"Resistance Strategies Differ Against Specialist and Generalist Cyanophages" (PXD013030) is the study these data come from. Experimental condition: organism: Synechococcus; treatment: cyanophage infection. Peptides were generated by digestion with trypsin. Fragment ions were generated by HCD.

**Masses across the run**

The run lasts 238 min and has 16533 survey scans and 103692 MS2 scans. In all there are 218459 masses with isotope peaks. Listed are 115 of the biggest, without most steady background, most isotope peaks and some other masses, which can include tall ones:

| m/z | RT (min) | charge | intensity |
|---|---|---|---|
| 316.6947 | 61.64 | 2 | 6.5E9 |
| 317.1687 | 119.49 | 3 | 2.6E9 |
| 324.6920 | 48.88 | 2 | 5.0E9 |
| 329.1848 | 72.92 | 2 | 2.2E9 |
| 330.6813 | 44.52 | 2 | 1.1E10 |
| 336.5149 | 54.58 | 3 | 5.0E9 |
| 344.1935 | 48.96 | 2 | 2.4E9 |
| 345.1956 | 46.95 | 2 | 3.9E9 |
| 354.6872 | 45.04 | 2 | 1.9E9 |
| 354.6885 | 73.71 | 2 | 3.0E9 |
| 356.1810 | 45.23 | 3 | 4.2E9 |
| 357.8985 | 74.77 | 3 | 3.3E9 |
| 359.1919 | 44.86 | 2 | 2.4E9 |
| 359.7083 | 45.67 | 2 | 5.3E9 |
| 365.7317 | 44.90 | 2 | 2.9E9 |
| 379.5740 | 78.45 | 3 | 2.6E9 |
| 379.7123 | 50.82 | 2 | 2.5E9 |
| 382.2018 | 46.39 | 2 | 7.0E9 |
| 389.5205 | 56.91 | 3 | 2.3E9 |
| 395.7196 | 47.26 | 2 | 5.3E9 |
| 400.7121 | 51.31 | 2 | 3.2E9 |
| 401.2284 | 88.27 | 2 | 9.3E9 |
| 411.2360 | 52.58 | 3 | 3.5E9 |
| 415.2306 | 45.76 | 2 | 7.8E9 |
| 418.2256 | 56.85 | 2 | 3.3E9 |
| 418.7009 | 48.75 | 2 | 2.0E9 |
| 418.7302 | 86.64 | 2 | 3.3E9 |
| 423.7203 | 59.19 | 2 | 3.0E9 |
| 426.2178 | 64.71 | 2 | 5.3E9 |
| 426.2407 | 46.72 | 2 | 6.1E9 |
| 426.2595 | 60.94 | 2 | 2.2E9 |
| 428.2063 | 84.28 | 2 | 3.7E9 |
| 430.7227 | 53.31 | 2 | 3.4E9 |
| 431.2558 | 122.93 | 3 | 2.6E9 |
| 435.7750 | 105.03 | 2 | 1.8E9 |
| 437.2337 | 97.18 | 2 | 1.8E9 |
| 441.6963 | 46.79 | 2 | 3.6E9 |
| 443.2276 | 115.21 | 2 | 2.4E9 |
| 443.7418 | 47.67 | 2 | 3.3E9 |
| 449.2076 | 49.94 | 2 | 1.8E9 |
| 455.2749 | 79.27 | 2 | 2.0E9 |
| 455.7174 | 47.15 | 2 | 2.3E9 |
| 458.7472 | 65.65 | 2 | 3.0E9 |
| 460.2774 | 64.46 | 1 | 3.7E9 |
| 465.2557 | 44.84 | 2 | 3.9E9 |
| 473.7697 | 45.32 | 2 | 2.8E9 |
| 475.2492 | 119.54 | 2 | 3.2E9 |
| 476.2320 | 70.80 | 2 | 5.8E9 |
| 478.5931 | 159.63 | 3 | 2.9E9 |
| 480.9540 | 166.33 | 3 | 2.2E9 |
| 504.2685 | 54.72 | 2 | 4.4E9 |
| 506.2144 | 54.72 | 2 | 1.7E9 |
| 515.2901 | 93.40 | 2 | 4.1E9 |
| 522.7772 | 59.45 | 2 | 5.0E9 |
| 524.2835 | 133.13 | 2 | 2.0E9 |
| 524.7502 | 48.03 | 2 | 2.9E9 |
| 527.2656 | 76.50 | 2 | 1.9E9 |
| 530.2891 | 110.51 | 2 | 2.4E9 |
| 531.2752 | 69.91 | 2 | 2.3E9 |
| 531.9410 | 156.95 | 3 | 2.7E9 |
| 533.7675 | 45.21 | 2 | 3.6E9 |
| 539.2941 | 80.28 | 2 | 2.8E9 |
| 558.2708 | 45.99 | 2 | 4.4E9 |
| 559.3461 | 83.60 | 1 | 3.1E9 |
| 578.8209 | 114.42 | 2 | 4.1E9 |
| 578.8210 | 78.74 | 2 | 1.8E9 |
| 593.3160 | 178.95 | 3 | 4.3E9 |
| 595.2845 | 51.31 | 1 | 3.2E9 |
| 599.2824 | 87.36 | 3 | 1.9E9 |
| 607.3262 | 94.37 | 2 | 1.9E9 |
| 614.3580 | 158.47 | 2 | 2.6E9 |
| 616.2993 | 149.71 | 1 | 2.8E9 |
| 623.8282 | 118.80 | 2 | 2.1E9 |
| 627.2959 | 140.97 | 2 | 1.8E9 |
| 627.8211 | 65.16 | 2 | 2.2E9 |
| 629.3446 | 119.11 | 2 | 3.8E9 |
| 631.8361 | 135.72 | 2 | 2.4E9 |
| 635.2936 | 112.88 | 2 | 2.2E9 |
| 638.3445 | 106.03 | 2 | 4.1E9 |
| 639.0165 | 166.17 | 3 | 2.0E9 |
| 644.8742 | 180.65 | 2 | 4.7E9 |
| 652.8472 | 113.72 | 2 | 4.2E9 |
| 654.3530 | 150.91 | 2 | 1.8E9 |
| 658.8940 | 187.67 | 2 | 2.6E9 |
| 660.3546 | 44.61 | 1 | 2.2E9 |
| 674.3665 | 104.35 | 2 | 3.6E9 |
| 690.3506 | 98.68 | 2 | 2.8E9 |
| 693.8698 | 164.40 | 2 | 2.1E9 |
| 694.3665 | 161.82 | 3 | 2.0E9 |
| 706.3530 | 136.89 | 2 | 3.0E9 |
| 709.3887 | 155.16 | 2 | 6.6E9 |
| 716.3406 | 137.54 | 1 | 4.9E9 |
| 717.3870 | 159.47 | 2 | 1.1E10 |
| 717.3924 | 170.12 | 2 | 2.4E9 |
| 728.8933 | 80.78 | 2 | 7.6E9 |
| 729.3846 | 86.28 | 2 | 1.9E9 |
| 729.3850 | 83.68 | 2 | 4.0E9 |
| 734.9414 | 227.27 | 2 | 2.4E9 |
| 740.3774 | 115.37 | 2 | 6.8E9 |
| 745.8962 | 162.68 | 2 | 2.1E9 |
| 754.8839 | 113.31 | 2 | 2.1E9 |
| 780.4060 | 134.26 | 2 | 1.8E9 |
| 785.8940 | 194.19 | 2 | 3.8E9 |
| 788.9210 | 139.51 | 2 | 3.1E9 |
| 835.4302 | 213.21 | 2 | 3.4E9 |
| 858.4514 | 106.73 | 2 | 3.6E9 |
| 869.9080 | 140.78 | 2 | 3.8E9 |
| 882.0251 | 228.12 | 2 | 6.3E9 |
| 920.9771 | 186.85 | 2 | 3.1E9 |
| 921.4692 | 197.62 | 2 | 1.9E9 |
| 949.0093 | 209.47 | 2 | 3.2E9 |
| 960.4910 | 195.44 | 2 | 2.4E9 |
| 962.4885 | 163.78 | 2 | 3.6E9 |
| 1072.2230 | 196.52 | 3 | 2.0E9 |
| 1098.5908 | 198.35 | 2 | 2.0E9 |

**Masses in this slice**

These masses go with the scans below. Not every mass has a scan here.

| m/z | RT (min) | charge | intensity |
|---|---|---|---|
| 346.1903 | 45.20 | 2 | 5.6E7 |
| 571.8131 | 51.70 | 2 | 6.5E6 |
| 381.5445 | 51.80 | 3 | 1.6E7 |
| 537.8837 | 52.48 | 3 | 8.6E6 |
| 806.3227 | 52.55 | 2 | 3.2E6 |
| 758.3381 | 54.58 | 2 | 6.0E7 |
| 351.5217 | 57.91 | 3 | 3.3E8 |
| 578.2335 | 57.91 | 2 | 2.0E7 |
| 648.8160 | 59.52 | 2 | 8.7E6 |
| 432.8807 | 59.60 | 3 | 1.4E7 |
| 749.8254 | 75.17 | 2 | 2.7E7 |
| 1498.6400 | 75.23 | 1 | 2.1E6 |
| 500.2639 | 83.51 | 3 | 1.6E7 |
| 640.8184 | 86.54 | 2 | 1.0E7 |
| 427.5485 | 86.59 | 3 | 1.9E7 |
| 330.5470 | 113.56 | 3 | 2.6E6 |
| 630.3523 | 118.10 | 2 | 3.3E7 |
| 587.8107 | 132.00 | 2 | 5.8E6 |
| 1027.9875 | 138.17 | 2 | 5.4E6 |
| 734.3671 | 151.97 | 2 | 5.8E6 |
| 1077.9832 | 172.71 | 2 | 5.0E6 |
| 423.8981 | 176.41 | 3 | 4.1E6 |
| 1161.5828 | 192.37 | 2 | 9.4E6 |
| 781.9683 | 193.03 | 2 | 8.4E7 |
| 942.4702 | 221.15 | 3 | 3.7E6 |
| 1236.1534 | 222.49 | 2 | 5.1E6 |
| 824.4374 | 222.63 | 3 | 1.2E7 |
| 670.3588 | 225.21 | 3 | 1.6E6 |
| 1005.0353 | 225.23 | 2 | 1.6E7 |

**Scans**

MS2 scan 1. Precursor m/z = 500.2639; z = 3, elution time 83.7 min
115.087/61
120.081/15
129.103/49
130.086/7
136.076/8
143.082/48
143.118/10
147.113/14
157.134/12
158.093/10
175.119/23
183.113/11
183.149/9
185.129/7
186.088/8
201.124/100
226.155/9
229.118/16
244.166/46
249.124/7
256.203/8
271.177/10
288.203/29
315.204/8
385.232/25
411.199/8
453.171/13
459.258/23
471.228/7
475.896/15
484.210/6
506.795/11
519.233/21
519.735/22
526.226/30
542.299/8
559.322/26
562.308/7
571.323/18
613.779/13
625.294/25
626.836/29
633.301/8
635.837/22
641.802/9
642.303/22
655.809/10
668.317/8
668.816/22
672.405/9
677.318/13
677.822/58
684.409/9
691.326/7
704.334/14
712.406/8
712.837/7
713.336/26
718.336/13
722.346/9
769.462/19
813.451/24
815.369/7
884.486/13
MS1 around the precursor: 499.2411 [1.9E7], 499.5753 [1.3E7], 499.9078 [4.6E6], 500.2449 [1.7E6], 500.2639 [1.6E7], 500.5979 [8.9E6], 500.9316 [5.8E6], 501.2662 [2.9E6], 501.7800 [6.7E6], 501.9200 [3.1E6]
Sequence: DLEEKAEIQQAPK
Probability correct: 99%
Peaks accounted for:
y1-18 129.10
y1-17 130.09
y1 147.11
a2 201.12
y2-18 226.16
b2 229.12
y2 244.17
y3 315.20
y9(2+) 506.80
y10-18(2+) 562.31
y5 571.32
y11-18(2+) 626.84
y11(2+) 635.84
y6 684.41
y7 813.45
y8 884.49

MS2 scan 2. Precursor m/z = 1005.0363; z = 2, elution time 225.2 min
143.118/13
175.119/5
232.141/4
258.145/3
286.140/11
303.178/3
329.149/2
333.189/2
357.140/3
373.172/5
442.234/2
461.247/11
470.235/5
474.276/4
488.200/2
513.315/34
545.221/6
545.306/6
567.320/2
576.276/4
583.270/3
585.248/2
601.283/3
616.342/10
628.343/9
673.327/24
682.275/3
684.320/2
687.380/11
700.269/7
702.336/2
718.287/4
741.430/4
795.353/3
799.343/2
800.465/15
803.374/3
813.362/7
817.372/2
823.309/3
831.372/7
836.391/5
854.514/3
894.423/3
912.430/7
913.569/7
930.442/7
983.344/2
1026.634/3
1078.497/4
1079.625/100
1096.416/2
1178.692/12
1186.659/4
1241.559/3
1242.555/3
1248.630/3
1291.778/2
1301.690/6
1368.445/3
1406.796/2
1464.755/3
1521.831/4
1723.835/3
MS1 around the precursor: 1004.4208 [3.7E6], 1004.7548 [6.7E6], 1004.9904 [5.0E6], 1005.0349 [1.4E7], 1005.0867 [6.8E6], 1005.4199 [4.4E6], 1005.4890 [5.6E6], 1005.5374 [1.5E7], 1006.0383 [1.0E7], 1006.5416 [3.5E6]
Sequence: ETSGLDDLVPQLIDPIAGR
Probability correct: 99%
Peaks accounted for:
y1 175.12
y2 232.14
internal SGL 258.15
internal GLD 286.14
y3 303.18
b4-18 357.14
internal SGLD 373.17
y5 513.32
b6-18 585.25
y6 628.34
b7 718.29
y7 741.43
a8 803.37
b8-18 813.36
b8 831.37
y8 854.51
b9-18 912.43
b9 930.44
y10 1079.63
y11 1178.69
y12 1291.78
y13 1406.80
y14 1521.83

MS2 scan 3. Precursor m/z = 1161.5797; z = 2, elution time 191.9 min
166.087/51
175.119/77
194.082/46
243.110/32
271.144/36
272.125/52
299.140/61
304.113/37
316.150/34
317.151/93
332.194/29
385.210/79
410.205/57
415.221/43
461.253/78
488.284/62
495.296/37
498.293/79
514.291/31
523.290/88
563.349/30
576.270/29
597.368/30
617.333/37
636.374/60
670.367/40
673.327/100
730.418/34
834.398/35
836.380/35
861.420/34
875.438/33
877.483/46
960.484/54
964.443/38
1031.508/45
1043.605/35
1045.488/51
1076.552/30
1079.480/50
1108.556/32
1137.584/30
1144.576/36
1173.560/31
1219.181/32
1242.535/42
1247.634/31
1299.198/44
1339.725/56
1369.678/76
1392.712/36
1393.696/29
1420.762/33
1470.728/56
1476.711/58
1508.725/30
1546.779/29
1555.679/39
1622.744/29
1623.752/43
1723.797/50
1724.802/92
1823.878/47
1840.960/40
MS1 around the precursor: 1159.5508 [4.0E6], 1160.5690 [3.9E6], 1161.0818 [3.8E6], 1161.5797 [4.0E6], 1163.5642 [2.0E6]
Sequence: AAELLVTDDGAQC[Carbamidomethyl]VFLEGVQGK isolated at M+2
Probability correct: 60%
Next best: AAELLVTDDGAQ[Deamidated]C[Carbamidomethyl]VFLEGVQGK isolated at M+1 - 40%
Fragments explained for the first candidate:
b3 272.13
internal VTD 316.15
y3 332.19
b4 385.21
y5 488.28
b5 498.29
b6 597.37
y6 617.33
y7 730.42
y8 877.48
y11-17 1247.63
y13 1392.71
y15 1622.74
y15 M+1 1623.75
y16 1723.80
y16 M+1 1724.80

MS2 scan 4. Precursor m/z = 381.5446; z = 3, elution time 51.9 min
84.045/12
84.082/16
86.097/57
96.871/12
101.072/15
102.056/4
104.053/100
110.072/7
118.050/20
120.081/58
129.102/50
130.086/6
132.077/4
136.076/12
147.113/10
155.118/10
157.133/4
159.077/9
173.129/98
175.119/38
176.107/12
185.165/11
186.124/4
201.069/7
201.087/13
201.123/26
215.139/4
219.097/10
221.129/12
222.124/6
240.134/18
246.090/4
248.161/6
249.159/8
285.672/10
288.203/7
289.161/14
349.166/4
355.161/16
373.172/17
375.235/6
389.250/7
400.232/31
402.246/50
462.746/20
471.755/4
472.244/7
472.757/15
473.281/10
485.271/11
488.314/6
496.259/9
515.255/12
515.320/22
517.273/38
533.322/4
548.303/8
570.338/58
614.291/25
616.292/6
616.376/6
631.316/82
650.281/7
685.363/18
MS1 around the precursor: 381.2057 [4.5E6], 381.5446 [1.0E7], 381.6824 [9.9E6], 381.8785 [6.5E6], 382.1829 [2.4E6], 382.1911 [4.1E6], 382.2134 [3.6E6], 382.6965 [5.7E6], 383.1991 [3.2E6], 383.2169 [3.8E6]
Sequence: TVEKDPALNR
Probability correct: 99%
Peaks accounted for:
imm(E-18) 84.05
imm(K-17) 84.08
imm(L/I) 86.10
imm(E) 102.06
a2 173.13
y1 175.12
b2 201.12
y5(2+) 285.67
y2 289.16
internal EKD-18 355.16
internal EKD 373.17
y3 402.25
y8-18(2+) 462.75
y8(2+) 471.76
internal VEKD 472.24
y4 473.28
y5 570.34
y6 685.36

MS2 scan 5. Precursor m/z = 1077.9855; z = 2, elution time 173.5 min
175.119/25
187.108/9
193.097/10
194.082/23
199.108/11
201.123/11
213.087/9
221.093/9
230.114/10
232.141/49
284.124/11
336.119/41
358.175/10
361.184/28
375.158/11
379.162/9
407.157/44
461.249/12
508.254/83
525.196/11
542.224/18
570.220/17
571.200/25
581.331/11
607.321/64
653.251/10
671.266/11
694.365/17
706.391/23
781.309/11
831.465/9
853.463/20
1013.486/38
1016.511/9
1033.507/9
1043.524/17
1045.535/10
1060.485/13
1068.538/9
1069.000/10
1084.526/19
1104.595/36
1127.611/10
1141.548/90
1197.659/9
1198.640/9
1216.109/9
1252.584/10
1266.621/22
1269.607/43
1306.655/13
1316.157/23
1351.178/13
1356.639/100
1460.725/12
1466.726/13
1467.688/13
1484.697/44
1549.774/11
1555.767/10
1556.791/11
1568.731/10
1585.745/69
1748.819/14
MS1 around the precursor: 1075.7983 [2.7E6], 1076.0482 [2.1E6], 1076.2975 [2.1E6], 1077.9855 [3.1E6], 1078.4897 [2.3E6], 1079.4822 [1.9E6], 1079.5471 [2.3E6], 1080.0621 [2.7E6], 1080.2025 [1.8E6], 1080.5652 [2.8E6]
Sequence: GYDAYTQSQGAC[Carbamidomethyl]FVVFEGR
Probability correct: 99%
Peaks accounted for:
y1 175.12
a2 193.10
b2 221.09
internal TQ 230.11
y2 232.14
b3 336.12
y3 361.18
a4 379.16
b4 407.16
y4 508.25
a5 542.22
b5 570.22
y5 607.32
b6-18 653.25
b6 671.27
y6 706.39
b7-18 781.31
y7 853.46
y8 1013.49
y9 1084.53
y10 1141.55
y11-17 1252.58
y11 1269.61
y12 1356.64
y13 1484.70
y14-17 1568.73
y14 1585.75
y15 1748.82

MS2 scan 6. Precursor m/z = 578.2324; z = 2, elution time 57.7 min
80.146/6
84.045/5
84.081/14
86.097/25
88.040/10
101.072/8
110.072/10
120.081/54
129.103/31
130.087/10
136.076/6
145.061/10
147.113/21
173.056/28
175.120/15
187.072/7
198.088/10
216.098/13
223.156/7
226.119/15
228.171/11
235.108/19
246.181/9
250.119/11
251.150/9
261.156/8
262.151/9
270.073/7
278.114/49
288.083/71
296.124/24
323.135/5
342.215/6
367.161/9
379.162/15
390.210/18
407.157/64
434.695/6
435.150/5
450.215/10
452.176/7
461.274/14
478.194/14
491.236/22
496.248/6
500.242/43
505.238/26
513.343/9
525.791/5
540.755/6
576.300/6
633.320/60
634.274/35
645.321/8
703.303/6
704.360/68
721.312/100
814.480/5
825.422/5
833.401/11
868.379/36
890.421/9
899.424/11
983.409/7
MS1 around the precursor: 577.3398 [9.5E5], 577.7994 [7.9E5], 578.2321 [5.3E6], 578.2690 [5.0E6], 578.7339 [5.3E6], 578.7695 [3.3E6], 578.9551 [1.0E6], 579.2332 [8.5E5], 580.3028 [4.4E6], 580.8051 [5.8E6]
Sequence: DGDFSEDQSR
Probability correct: 99%
Peaks accounted for:
imm(E-18) 84.05
a1 88.04
imm(Q) 101.07
imm(F) 120.08
a2 145.06
b2 173.06
y1 175.12
y2 262.15
b3-18 270.07
b3 288.08
y3 390.21
a4 407.16
y7(2+) 434.70
b4 435.15
y4 505.24
y5 634.27
y6-18 703.30
y6 721.31
y7 868.38
y8 983.41

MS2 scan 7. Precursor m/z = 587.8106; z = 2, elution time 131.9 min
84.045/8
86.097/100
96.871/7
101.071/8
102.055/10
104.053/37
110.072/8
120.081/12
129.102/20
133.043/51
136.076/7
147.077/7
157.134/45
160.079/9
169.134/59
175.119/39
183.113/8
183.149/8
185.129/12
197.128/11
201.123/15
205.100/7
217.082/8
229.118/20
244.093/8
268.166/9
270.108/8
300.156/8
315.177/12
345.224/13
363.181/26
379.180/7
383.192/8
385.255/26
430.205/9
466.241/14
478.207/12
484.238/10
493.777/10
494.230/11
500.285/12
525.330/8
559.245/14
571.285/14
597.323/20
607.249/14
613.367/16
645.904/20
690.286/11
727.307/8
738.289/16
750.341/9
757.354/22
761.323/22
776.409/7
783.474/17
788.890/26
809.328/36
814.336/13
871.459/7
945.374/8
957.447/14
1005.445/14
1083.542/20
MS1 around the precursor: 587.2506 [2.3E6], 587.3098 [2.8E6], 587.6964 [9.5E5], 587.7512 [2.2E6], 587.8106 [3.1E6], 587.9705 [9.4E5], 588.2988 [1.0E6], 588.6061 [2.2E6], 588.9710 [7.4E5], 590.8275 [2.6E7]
Sequence: SSSEGLIDPLR isolated at M+1
Probability correct: 80%
Next best: none of these - 20%
Peaks accounted for:
imm(E-18) 84.05
imm(L/I) 86.10
imm(E) 102.06
a2 147.08
y1 175.12
b3-18 244.09
internal EGL 300.16
y3 385.26
y4 500.29
y5 613.37
y7 783.47

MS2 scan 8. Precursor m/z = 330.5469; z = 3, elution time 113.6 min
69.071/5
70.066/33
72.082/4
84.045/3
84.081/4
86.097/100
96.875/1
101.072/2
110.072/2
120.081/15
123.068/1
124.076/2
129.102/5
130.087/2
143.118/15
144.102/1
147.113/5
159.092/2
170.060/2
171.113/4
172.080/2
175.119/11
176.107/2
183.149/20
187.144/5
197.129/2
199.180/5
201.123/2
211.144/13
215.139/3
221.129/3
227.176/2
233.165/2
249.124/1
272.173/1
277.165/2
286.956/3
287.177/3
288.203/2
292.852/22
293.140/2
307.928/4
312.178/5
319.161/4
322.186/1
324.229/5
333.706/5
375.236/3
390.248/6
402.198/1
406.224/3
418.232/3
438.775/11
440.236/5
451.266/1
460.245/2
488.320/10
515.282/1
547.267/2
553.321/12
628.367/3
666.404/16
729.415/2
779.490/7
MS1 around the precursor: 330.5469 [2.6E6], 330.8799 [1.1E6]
Sequence: IPLLLQHR
Probability correct: 99%
Peaks accounted for:
imm(P) 70.07
imm(Q-17) 84.05
imm(L/I) 86.10
imm(Q) 101.07
imm(H) 110.07
y1 175.12
a2 183.15
internal LL-28 199.18
b2 211.14
internal LL 227.18
y4(2+) 277.17
y7(3+) 292.85
y2 312.18
b3 324.23
y5(2+) 333.71
y6(2+) 390.25
y7(2+) 438.78
y3 440.24
y4 553.32
y5 666.40
y6 779.49

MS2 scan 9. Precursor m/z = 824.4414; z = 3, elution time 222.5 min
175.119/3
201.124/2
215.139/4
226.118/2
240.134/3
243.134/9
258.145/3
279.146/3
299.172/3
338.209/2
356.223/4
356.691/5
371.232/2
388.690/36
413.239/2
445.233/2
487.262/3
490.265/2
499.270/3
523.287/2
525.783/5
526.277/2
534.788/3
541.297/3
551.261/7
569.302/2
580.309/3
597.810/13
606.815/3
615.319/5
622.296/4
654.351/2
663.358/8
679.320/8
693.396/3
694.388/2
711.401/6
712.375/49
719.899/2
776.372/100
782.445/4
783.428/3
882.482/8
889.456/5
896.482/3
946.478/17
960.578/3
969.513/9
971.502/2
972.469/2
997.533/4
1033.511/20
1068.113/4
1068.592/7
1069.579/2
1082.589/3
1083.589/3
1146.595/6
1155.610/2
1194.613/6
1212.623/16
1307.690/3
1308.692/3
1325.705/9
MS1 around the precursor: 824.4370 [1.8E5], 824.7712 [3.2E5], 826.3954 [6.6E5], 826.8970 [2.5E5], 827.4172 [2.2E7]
Sequence: ELIGQGIANTASGLLSGLPGAGATM[Oxidation]R
Probability correct: 99%
Peaks accounted for:
y1 175.12
internal LS 201.12
a2 215.14
internal PGA 226.12
internal SGL-18 240.13
b2 243.13
internal SGL 258.15
internal IGQ 299.17
b3-18 338.21
y8-64(2+) 356.69
internal SGLL 371.23
y8(2+) 388.69
b4 413.24
y9(2+) 445.23
y5-64 487.26
b5-18 523.29
b5 541.30
y5 551.26
b6-18 580.31
y7-64 615.32
y6 622.30
y7 679.32
b7-18 693.40
b7 711.40
y8-64 712.38
y8 776.37
b8 782.45
y10-64 882.48
y9 889.46
b9 896.48
y10 946.48
y11-64 969.51
b10 997.53
y11 1033.51
y12-64 1082.59
y12-64 M+1 1083.59
y12 1146.60
b12 1155.61
b13-18 1194.61
b13 1212.62
b14-18 1307.69
b14-17 1308.69
b14 1325.71

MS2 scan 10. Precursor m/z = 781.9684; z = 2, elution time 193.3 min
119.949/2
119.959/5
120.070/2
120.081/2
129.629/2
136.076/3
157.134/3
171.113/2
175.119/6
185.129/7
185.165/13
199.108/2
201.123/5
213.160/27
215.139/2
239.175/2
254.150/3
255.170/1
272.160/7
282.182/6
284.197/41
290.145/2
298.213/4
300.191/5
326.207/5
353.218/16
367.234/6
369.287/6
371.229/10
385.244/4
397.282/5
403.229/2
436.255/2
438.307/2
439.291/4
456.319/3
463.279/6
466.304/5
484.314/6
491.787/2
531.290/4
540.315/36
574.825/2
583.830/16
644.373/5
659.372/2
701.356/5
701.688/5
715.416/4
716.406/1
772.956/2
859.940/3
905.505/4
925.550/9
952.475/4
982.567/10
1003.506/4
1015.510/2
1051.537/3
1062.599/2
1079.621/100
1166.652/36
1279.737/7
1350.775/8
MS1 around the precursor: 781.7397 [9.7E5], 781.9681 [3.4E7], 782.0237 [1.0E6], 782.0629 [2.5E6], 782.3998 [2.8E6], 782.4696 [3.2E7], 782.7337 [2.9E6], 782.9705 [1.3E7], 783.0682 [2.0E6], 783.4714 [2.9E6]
Sequence: VLALSPGPLALQLDR
Probability correct: 99%
Peaks accounted for:
internal LA-28 157.13
y1 175.12
internal LA 185.13
a2 185.17
internal LS 201.12
b2 213.16
internal ALS-18 254.15
internal ALS 272.16
internal PLA 282.18
b3 284.20
y2 290.15
internal LAL 298.21
a4 369.29
internal LALS 385.24
b4 397.28
y3 403.23
internal PGPLA 436.26
a5 456.32
y8(2+) 463.28
b5-18 466.30
b5 484.31
y9(2+) 491.79
y4 531.29
y10(2+) 540.32
y11-18(2+) 574.83
y11(2+) 583.83
y5 644.37
y6 715.42
precursor-18(2+) 772.96
y8 925.55
y9 982.57
y10-17 1062.60
y10 1079.62
y11 1166.65
y12 1279.74
y13 1350.78

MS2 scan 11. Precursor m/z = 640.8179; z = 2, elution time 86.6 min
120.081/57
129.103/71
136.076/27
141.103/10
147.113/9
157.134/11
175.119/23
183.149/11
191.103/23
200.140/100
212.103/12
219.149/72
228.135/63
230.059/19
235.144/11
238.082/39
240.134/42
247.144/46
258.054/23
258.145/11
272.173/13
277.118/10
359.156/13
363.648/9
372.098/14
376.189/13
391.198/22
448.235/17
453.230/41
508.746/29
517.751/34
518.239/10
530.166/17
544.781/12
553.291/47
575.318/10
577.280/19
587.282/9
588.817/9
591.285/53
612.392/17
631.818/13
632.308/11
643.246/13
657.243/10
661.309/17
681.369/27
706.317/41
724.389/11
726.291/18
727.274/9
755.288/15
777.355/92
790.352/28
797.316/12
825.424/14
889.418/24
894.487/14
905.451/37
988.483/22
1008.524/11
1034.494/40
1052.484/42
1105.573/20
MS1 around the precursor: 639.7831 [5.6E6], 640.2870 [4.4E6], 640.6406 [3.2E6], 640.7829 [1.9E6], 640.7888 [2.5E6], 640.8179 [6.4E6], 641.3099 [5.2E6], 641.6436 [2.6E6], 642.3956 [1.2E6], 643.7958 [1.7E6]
Sequence: VFEKAEEMAAR
Probability correct: 99%
Peaks accounted for:
imm(F) 120.08
y1 175.12
internal KA 200.14
a2 219.15
internal EK-18 240.13
b2 247.14
internal EK 258.15
internal FE 277.12
b3 376.19
y4 448.24
y8(2+) 453.23
y9-18(2+) 508.75
y9(2+) 517.75
b9(2+) 518.24
b5 575.32
y5 577.28
y10(2+) 591.29
precursor-18(2+) 631.82
precursor-17(2+) 632.31
y6 706.32
y7 777.36
y8 905.45
y9 1034.49

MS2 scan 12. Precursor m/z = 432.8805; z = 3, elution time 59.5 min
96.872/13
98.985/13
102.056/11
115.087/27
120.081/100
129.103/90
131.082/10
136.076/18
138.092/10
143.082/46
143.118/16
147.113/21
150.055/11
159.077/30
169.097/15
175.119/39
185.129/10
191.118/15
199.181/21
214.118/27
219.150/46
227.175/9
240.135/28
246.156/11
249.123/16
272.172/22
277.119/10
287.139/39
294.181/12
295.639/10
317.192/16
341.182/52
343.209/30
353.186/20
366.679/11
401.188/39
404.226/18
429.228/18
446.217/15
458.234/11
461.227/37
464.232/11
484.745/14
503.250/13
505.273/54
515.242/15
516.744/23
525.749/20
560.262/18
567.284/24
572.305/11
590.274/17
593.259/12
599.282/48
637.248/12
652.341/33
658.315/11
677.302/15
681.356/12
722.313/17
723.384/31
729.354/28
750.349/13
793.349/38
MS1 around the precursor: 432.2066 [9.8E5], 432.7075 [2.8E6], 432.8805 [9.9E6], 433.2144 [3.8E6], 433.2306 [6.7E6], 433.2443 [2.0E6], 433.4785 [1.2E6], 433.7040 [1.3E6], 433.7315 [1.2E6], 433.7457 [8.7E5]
Against scan 11, this peptide measures about 16.00 Da heavier. Recurring here: scan 11's y1. Shifted by that mass, divided by the ion's charge: scan 11's y4 to 464.23, y6 to 722.31, y7 to 793.35, y8(2+) to 461.23, y9(2+) to 525.75.
Sequence: VFEKAEEM[Oxidation]AAR
Probability correct: 99%
Peaks accounted for:
imm(E) 102.06
imm(F) 120.08
y1 175.12
a2 219.15
y2 246.16
y3 317.19
y8-64(2+) 429.23
y4-18 446.22
y8(2+) 461.23
y4 464.23
y9-18(2+) 516.74
y9(2+) 525.75
y10-64(2+) 567.28
y10-18(2+) 590.27
y10(2+) 599.28
y6-64 658.32
y6 722.31
y7-64 729.35
y7 793.35

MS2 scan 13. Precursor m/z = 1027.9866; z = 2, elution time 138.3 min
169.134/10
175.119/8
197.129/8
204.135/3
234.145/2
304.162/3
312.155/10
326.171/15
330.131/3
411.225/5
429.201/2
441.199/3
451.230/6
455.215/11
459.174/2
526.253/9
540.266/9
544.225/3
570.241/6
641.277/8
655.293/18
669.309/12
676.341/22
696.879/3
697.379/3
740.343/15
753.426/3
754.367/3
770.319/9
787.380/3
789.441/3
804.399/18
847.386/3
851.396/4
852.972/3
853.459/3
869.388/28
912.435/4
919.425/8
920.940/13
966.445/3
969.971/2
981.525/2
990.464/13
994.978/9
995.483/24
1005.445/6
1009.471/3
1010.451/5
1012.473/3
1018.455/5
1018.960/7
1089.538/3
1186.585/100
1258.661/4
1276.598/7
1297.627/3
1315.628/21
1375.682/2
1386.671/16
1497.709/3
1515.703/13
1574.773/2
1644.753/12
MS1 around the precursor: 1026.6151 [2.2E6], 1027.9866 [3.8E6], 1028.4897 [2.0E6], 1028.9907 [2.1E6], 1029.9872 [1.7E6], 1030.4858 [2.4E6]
Sequence: VDPVEEAEPVADQPGAFER
Probability correct: 99%
Peaks accounted for:
internal PV-28 169.13
y1 175.12
internal PV 197.13
y2 304.16
b3 312.16
internal PVE 326.17
internal EEA 330.13
b4 411.23
internal VEEA 429.20
internal DPVE 441.20
y3 451.23
internal PVEE 455.22
internal EEAE 459.17
internal PVEEA 526.25
b5 540.27
internal PVEEAE 655.29
b6 669.31
y6 676.34
b7 740.34
y7-17 787.38
y7 804.40
b8 869.39
y8 919.43
y17(2+) 920.94
b9 966.45
y9 990.46
y10 1089.54
y11 1186.59
y12-18 1297.63
y12 1315.63
y13 1386.67
y14-18 1497.71
y14 1515.70
y15 1644.75

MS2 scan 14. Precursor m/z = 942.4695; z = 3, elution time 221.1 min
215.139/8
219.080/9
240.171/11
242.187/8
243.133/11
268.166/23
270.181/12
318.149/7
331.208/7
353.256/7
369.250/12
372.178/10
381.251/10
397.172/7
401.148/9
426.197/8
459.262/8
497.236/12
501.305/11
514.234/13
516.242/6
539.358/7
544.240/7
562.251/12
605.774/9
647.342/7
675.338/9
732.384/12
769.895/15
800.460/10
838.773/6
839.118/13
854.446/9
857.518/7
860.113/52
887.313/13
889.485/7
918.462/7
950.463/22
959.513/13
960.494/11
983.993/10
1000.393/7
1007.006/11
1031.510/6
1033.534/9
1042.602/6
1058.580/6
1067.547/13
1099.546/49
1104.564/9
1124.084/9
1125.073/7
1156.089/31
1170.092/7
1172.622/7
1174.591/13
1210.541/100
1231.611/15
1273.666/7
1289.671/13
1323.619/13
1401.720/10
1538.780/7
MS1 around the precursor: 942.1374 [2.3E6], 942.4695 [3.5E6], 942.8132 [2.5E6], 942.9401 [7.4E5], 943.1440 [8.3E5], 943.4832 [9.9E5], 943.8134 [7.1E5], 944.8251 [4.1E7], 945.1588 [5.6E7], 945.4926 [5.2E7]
Sequence: DMPGIIGQLGSM[Oxidation]LGEHNVNIAAMQVGR isolated at M+1
Probability correct: 85%
Next best: none of these - 15%
Peaks accounted for:
a2 219.08
internal PGI 268.17
internal M[Oxidation]LG 318.15
y3 331.21
internal PGII 381.25
b4 401.15
b5 514.23
y7 732.38
y25(3+) 860.11
y18-64(2+) 918.46
y18(2+) 950.46
y9 959.51
y19(2+) 1007.01
y10 1058.58
y21-64(2+) 1067.55
y21(2+) 1099.55
y22-64(2+) 1124.08
y22(2+) 1156.09
y11 1172.62
y25(2+) 1289.67

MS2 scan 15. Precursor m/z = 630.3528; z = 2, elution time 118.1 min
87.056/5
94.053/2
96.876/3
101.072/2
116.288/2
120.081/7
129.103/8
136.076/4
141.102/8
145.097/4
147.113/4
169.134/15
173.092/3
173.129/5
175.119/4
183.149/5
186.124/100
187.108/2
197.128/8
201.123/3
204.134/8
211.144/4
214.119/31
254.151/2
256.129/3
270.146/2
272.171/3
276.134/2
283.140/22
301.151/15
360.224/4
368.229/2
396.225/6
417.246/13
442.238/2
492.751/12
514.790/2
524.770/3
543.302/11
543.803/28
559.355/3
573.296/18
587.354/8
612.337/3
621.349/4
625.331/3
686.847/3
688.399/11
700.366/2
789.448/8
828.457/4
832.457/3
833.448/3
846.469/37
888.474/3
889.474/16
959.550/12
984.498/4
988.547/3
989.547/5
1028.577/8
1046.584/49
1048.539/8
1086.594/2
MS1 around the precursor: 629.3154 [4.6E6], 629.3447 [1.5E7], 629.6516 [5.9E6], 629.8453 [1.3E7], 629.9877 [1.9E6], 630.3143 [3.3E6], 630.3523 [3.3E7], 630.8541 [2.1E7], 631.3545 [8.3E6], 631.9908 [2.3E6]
Sequence: [Carbamidomethyl]-GVSLGTTGIGGVGK
Probability correct: 65%
Next best: none of these - 35%
Peaks accounted for:
a1 87.06
y1-18 129.10
y1 147.11
internal SL-28 173.13
a2 186.12
y2-17 187.11
internal SL 201.12
y2 204.13
b2 214.12
b3-18 283.14
b3 301.15
y4 360.22
b4-18 396.23
y5 417.25
y12-18(2+) 514.79
y7 587.35
precursor-18(2+) 621.35
y8 688.40
y9 789.45
y10-18 828.46
y10 846.47
y11 959.55
y12-18 1028.58
y12 1046.58

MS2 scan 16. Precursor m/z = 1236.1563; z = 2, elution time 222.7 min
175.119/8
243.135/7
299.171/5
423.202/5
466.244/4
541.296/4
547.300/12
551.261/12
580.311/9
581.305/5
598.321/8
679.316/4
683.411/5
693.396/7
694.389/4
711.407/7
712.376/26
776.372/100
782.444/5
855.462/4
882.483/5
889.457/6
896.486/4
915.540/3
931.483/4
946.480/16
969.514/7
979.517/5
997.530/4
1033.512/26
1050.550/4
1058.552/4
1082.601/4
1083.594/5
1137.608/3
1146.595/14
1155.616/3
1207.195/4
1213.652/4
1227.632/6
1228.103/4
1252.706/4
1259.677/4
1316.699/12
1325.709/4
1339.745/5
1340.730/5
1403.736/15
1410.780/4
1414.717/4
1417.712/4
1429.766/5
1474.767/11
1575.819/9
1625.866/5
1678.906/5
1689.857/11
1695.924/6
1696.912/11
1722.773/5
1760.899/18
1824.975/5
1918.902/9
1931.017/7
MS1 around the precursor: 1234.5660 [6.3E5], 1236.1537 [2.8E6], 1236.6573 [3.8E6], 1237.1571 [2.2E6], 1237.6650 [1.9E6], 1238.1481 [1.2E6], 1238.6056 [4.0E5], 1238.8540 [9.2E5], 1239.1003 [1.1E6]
Same neutral mass as scan 9, at another charge and at about the same time. Recurring here: scan 9's y1, y5, y7, y8, y9, y10, y11 and y12.
Sequence: ELIGQGIANTASGLLSGLPGAGATM[Oxidation]R
Probability correct: 99%
Peaks accounted for:
y1 175.12
b2 243.14
internal IGQ 299.17
y3 423.20
b5 541.30
y5 551.26
b6-18 580.31
b6 598.32
y7 679.32
a7 683.41
b7-18 693.40
b7 711.41
y8-64 712.38
y8 776.37
b8 782.44
y10-64 882.48
y9 889.46
b9 896.49
y10 946.48
y11-64 969.51
b10-18 979.52
b10 997.53
y11 1033.51
b11-18 1050.55
y23(2+) 1058.55
y12-64 1082.60
y12 1146.60
b12 1155.62
precursor-17(2+) 1227.63
y14-64 1252.71
y13 1259.68
y14 1316.70
b14 1325.71
y15 1403.74
y16-64 1410.78
y16 1474.77
y17 1575.82
y18-64 1625.87
b18-17 1678.91
y18 1689.86
b18 1695.92
y19 1760.90
y21 1931.02

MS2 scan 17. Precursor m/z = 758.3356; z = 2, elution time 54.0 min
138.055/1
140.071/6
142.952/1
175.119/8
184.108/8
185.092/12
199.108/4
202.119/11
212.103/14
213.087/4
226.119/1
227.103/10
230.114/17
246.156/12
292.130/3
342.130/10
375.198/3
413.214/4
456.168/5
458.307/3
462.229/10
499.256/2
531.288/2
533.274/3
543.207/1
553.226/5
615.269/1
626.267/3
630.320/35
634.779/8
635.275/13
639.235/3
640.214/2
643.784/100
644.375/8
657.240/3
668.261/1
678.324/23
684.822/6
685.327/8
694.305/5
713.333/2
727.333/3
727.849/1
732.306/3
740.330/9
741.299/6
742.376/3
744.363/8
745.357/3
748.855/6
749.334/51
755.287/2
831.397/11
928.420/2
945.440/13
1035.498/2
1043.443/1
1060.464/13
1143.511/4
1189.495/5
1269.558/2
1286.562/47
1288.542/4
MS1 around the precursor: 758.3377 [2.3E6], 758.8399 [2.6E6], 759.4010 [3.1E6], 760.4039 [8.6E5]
Sequence: QTPEDNSNPASEAR
Probability correct: 99%
Peaks accounted for:
y1 175.12
internal TP 199.11
a2 202.12
b2-18 212.10
b2-17 213.09
internal PE 227.10
b2 230.11
y2 246.16
internal PED 342.13
y3 375.20
y4 462.23
internal PEDNS 543.21
b5-18 553.23
y6 630.32
y12-18(2+) 634.78
y12-17(2+) 635.28
y12(2+) 643.78
y13(2+) 694.31
y7-17 727.33
y7 744.36
precursor-18(2+) 749.33
b7-17 755.29
y8 831.40
y9-17 928.42
y9 945.44
y10-17 1043.44
y10 1060.46
y12 1286.56

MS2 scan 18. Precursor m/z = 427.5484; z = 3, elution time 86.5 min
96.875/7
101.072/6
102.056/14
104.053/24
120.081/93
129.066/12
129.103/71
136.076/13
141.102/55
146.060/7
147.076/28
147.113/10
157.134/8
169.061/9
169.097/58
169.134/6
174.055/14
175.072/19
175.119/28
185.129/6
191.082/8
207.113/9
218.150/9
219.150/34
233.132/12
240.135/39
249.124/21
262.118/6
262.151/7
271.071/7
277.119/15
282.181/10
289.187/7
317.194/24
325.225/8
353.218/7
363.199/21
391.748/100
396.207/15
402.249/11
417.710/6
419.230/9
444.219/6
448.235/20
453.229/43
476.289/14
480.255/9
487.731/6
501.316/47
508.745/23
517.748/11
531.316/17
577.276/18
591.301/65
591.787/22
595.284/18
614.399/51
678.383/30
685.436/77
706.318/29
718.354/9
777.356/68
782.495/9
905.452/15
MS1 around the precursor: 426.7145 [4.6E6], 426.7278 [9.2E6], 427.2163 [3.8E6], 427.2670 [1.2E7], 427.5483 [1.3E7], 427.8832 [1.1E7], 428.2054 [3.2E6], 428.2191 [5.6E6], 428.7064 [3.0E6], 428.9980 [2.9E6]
The same neutral mass as scan 11, at another charge and at about the same time. Shared peaks include scan 11's y1, y4, y5, y6, y7, y8, y8(2+) and y9(2+).
Sequence: VFEKAEEMAAR
Probability correct: 99%
Peaks accounted for:
imm(E) 102.06
imm(M) 104.05
imm(F) 120.08
y1 175.12
a2 219.15
y3 317.19
y4 448.24
y8(2+) 453.23
y9-18(2+) 508.75
y9(2+) 517.75
y5 577.28
y6 706.32
y7 777.36
y8 905.45
Looks chimeric with: APALVQVR/2 at m/z 427.27, with b2 169.10, b3 240.14, b4 353.22, y3 402.25, y4 501.32, y5 614.40, y6 685.44

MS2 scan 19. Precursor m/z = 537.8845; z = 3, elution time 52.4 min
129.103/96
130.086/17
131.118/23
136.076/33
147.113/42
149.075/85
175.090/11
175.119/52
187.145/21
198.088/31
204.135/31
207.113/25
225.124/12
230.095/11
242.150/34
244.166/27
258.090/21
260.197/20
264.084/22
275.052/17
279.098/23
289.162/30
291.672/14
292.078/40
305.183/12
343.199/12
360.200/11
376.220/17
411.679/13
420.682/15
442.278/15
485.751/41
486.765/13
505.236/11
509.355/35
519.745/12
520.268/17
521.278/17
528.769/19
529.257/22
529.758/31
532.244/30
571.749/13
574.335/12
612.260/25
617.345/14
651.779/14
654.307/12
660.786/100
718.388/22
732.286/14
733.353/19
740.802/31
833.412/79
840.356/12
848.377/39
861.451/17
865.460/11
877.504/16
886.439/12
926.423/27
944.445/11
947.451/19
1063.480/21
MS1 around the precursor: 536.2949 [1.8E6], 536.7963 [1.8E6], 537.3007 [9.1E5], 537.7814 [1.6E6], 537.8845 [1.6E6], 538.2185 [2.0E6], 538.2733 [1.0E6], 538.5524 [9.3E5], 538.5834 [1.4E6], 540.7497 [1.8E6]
Sequence: MC[Carbamidomethyl]PC[Carbamidomethyl]HGSQYDATGK
Probability correct: 99%
Peaks accounted for:
y1-18 129.10
y1-17 130.09
imm(Y) 136.08
y1 147.11
y2 204.14
a2 264.08
b2 292.08
y3 305.18
y4 376.22
y10(2+) 532.24
y11(2+) 612.26
y12-18(2+) 651.78
y6 654.31
y12(2+) 660.79
y13-17(2+) 732.29
y13(2+) 740.80
y9 926.42
y10 1063.48

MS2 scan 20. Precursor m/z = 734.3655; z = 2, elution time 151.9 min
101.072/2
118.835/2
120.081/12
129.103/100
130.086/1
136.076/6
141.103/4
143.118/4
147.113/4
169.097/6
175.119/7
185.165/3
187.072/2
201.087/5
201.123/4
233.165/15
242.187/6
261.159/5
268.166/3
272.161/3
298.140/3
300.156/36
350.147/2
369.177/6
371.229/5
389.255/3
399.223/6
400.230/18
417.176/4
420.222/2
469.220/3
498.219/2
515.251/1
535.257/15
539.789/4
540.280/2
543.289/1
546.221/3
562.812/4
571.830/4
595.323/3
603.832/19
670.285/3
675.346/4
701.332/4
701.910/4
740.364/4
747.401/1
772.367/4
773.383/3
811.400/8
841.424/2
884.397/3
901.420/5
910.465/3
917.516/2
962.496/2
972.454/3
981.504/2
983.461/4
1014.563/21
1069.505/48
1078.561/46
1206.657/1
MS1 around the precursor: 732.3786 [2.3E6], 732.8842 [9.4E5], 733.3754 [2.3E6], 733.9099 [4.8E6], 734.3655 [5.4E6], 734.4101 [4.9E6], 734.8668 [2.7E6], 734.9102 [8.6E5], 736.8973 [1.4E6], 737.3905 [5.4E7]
Sequence: ADLVPAEAWDPQR
Probability correct: 99%
Peaks accounted for:
imm(Q) 101.07
y1 175.12
b2 187.07
internal VPA 268.17
a3 272.16
internal PAE 298.14
b3 300.16
internal PAEA 369.18
a4 371.23
b4 399.22
y3 400.23
y9(2+) 535.26
internal PAEAWD 670.29
y5 701.33
y6 772.37
y7-17 884.40
y7 901.42
y8 972.45
y9 1069.51

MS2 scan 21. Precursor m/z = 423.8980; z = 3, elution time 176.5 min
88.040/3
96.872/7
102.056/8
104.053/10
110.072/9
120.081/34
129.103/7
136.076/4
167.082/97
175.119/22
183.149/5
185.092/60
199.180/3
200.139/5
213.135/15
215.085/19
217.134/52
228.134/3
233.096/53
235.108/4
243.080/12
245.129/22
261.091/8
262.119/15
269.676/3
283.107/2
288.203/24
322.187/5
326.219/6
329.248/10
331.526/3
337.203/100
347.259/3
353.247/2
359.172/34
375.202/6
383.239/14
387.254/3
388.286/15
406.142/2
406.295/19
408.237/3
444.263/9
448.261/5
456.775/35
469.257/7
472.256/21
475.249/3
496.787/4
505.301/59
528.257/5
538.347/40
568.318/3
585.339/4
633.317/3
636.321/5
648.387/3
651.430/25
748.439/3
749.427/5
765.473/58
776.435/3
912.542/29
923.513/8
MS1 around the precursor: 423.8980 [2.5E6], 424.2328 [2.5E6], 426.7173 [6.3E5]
Sequence: EMPFNLIHLR
Probability correct: 99%
Peaks accounted for:
a1 102.06
imm(M) 104.05
imm(H) 110.07
imm(F) 120.08
y1 175.12
internal NL-28 200.14
y3(2+) 213.14
internal PF-28 217.13
internal NL 228.13
a2 233.10
b2-18 243.08
internal PF 245.13
b2 261.09
internal FN 262.12
y4(2+) 269.68
y2 288.20
y5(2+) 326.22
y8(3+) 337.20
internal PFN 359.17
internal FNL 375.20
y6(2+) 383.24
y3-17 408.24
y7-17(2+) 448.26
y7(2+) 456.78
internal PFNL 472.26
y8-17(2+) 496.79
y8(2+) 505.30
y4 538.35
internal PFNLI 585.34
y5 651.43
y6 765.47
y7 912.54

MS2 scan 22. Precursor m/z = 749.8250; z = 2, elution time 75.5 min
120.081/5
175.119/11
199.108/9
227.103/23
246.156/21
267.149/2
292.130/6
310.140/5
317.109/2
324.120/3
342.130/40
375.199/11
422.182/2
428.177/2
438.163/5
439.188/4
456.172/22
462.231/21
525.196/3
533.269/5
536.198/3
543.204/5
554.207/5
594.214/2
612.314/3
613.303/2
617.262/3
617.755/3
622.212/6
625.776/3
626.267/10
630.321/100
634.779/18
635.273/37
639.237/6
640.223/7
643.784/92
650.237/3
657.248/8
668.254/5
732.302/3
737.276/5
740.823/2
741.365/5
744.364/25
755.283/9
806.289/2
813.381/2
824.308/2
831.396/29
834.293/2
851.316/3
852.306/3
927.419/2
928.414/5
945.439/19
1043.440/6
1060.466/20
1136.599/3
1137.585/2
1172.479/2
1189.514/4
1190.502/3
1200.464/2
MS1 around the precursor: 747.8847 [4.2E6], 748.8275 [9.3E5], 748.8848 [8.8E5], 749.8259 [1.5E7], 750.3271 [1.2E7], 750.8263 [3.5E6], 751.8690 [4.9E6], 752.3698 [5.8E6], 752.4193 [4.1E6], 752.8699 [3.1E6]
Against scan 17, the neutral mass is about 17.02 Da lighter. The peaks in common include scan 17's y3, y4, y6, y7, y8, y9, y10 and y12(2+).
Sequence: [Gln->pyro-Glu]-QTPEDNSNPASEAR
Probability correct: 99%
Peaks accounted for:
y1 175.12
internal TP 199.11
internal PE 227.10
y2 246.16
b3-18 292.13
b3 310.14
internal DNS 317.11
internal PED-18 324.12
internal PED 342.13
y3 375.20
internal PEDN 456.17
y4 462.23
y5 533.27
b5-18 536.20
internal PEDNS 543.20
b5 554.21
y6-18 612.31
y6 630.32
y12-18(2+) 634.78
y12-17(2+) 635.27
y12(2+) 643.78
b6-18 650.24
internal PEDNSN 657.25
b6 668.25
b7-18 737.28
precursor-18(2+) 740.82
y7 744.36
b7 755.28
y8-18 813.38
y8 831.40
b8-18 851.32
b8-17 852.31
y9-17 928.41
y9 945.44
y10-17 1043.44
y10 1060.47
y11-17 1172.48
y11 1189.51

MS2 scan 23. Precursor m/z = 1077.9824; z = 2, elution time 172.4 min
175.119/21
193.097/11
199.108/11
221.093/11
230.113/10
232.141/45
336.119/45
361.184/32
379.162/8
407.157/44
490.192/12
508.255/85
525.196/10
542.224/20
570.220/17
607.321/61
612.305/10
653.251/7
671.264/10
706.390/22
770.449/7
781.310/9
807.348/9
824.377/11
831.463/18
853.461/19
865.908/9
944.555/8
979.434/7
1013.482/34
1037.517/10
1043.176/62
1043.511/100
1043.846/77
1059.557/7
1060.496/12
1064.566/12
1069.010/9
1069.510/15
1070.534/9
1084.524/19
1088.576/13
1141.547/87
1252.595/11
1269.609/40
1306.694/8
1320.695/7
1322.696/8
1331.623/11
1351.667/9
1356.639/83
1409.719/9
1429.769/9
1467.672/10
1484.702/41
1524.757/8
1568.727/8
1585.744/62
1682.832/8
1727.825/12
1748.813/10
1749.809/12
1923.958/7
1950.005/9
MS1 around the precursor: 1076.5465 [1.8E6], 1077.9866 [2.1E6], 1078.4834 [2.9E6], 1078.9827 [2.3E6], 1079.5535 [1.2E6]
The same precursor as scan 5. The peaks in common include that scan's y8, y9, y10, y11, y12, y13, y14 and y15.
Sequence: GYDAYTQSQGAC[Carbamidomethyl]FVVFEGR
Probability correct: 99%
Peaks accounted for:
y1 175.12
a2 193.10
b2 221.09
internal TQ 230.11
y2 232.14
b3 336.12
y3 361.18
a4 379.16
b4 407.16
y4 508.26
a5 542.22
b5 570.22
y5 607.32
b6 671.26
y6 706.39
b7-18 781.31
y7 853.46
y15-18(2+) 865.91
y8 1013.48
y9 1084.52
y10 1141.55
y11 1269.61
y12 1356.64
y13-17 1467.67
y13 1484.70
y14-17 1568.73
y14 1585.74
y15 1748.81
y15 M+1 1749.81

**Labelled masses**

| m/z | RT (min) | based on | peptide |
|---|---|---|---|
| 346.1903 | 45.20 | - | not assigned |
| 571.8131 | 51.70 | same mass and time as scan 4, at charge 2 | TVEKDPALNR |
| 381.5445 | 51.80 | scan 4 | TVEKDPALNR |
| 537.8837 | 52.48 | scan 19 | MC[Carbamidomethyl]PC[Carbamidomethyl]HGSQYDATGK |
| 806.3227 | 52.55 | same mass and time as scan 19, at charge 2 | MC[Carbamidomethyl]PC[Carbamidomethyl]HGSQYDATGK |
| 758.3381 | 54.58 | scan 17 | QTPEDNSNPASEAR |
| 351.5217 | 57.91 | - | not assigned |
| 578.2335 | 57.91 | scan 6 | DGDFSEDQSR |
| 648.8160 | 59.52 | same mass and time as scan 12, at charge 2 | VFEKAEEM[Oxidation]AAR |
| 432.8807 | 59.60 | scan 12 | VFEKAEEM[Oxidation]AAR |
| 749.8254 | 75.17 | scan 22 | [Gln->pyro-Glu]-QTPEDNSNPASEAR |
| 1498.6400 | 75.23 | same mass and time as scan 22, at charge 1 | [Gln->pyro-Glu]-QTPEDNSNPASEAR |
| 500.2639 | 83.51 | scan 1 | DLEEKAEIQQAPK |
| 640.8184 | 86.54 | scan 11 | VFEKAEEMAAR |
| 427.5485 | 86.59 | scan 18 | VFEKAEEMAAR |
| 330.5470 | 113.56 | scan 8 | IPLLLQHR |
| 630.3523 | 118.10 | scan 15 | [Carbamidomethyl]-GVSLGTTGIGGVGK (uncertain) |
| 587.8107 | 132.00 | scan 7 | SSSEGLIDPLR isolated at M+1 (uncertain) |
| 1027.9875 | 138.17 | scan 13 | VDPVEEAEPVADQPGAFER |
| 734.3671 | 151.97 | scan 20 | ADLVPAEAWDPQR |
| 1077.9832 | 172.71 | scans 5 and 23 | GYDAYTQSQGAC[Carbamidomethyl]FVVFEGR |
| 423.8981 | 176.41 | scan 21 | EMPFNLIHLR |
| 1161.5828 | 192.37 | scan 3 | AAELLVTDDGAQC[Carbamidomethyl]VFLEGVQGK isolated at M+2 (uncertain) |
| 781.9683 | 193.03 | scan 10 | VLALSPGPLALQLDR |
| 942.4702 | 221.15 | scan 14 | DMPGIIGQLGSM[Oxidation]LGEHNVNIAAMQVGR isolated at M+1 |
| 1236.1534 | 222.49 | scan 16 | ELIGQGIANTASGLLSGLPGAGATM[Oxidation]R |
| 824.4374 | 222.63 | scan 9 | ELIGQGIANTASGLLSGLPGAGATM[Oxidation]R |
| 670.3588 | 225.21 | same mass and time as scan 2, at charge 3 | ETSGLDDLVPQLIDPIAGR |
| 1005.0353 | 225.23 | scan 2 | ETSGLDDLVPQLIDPIAGR |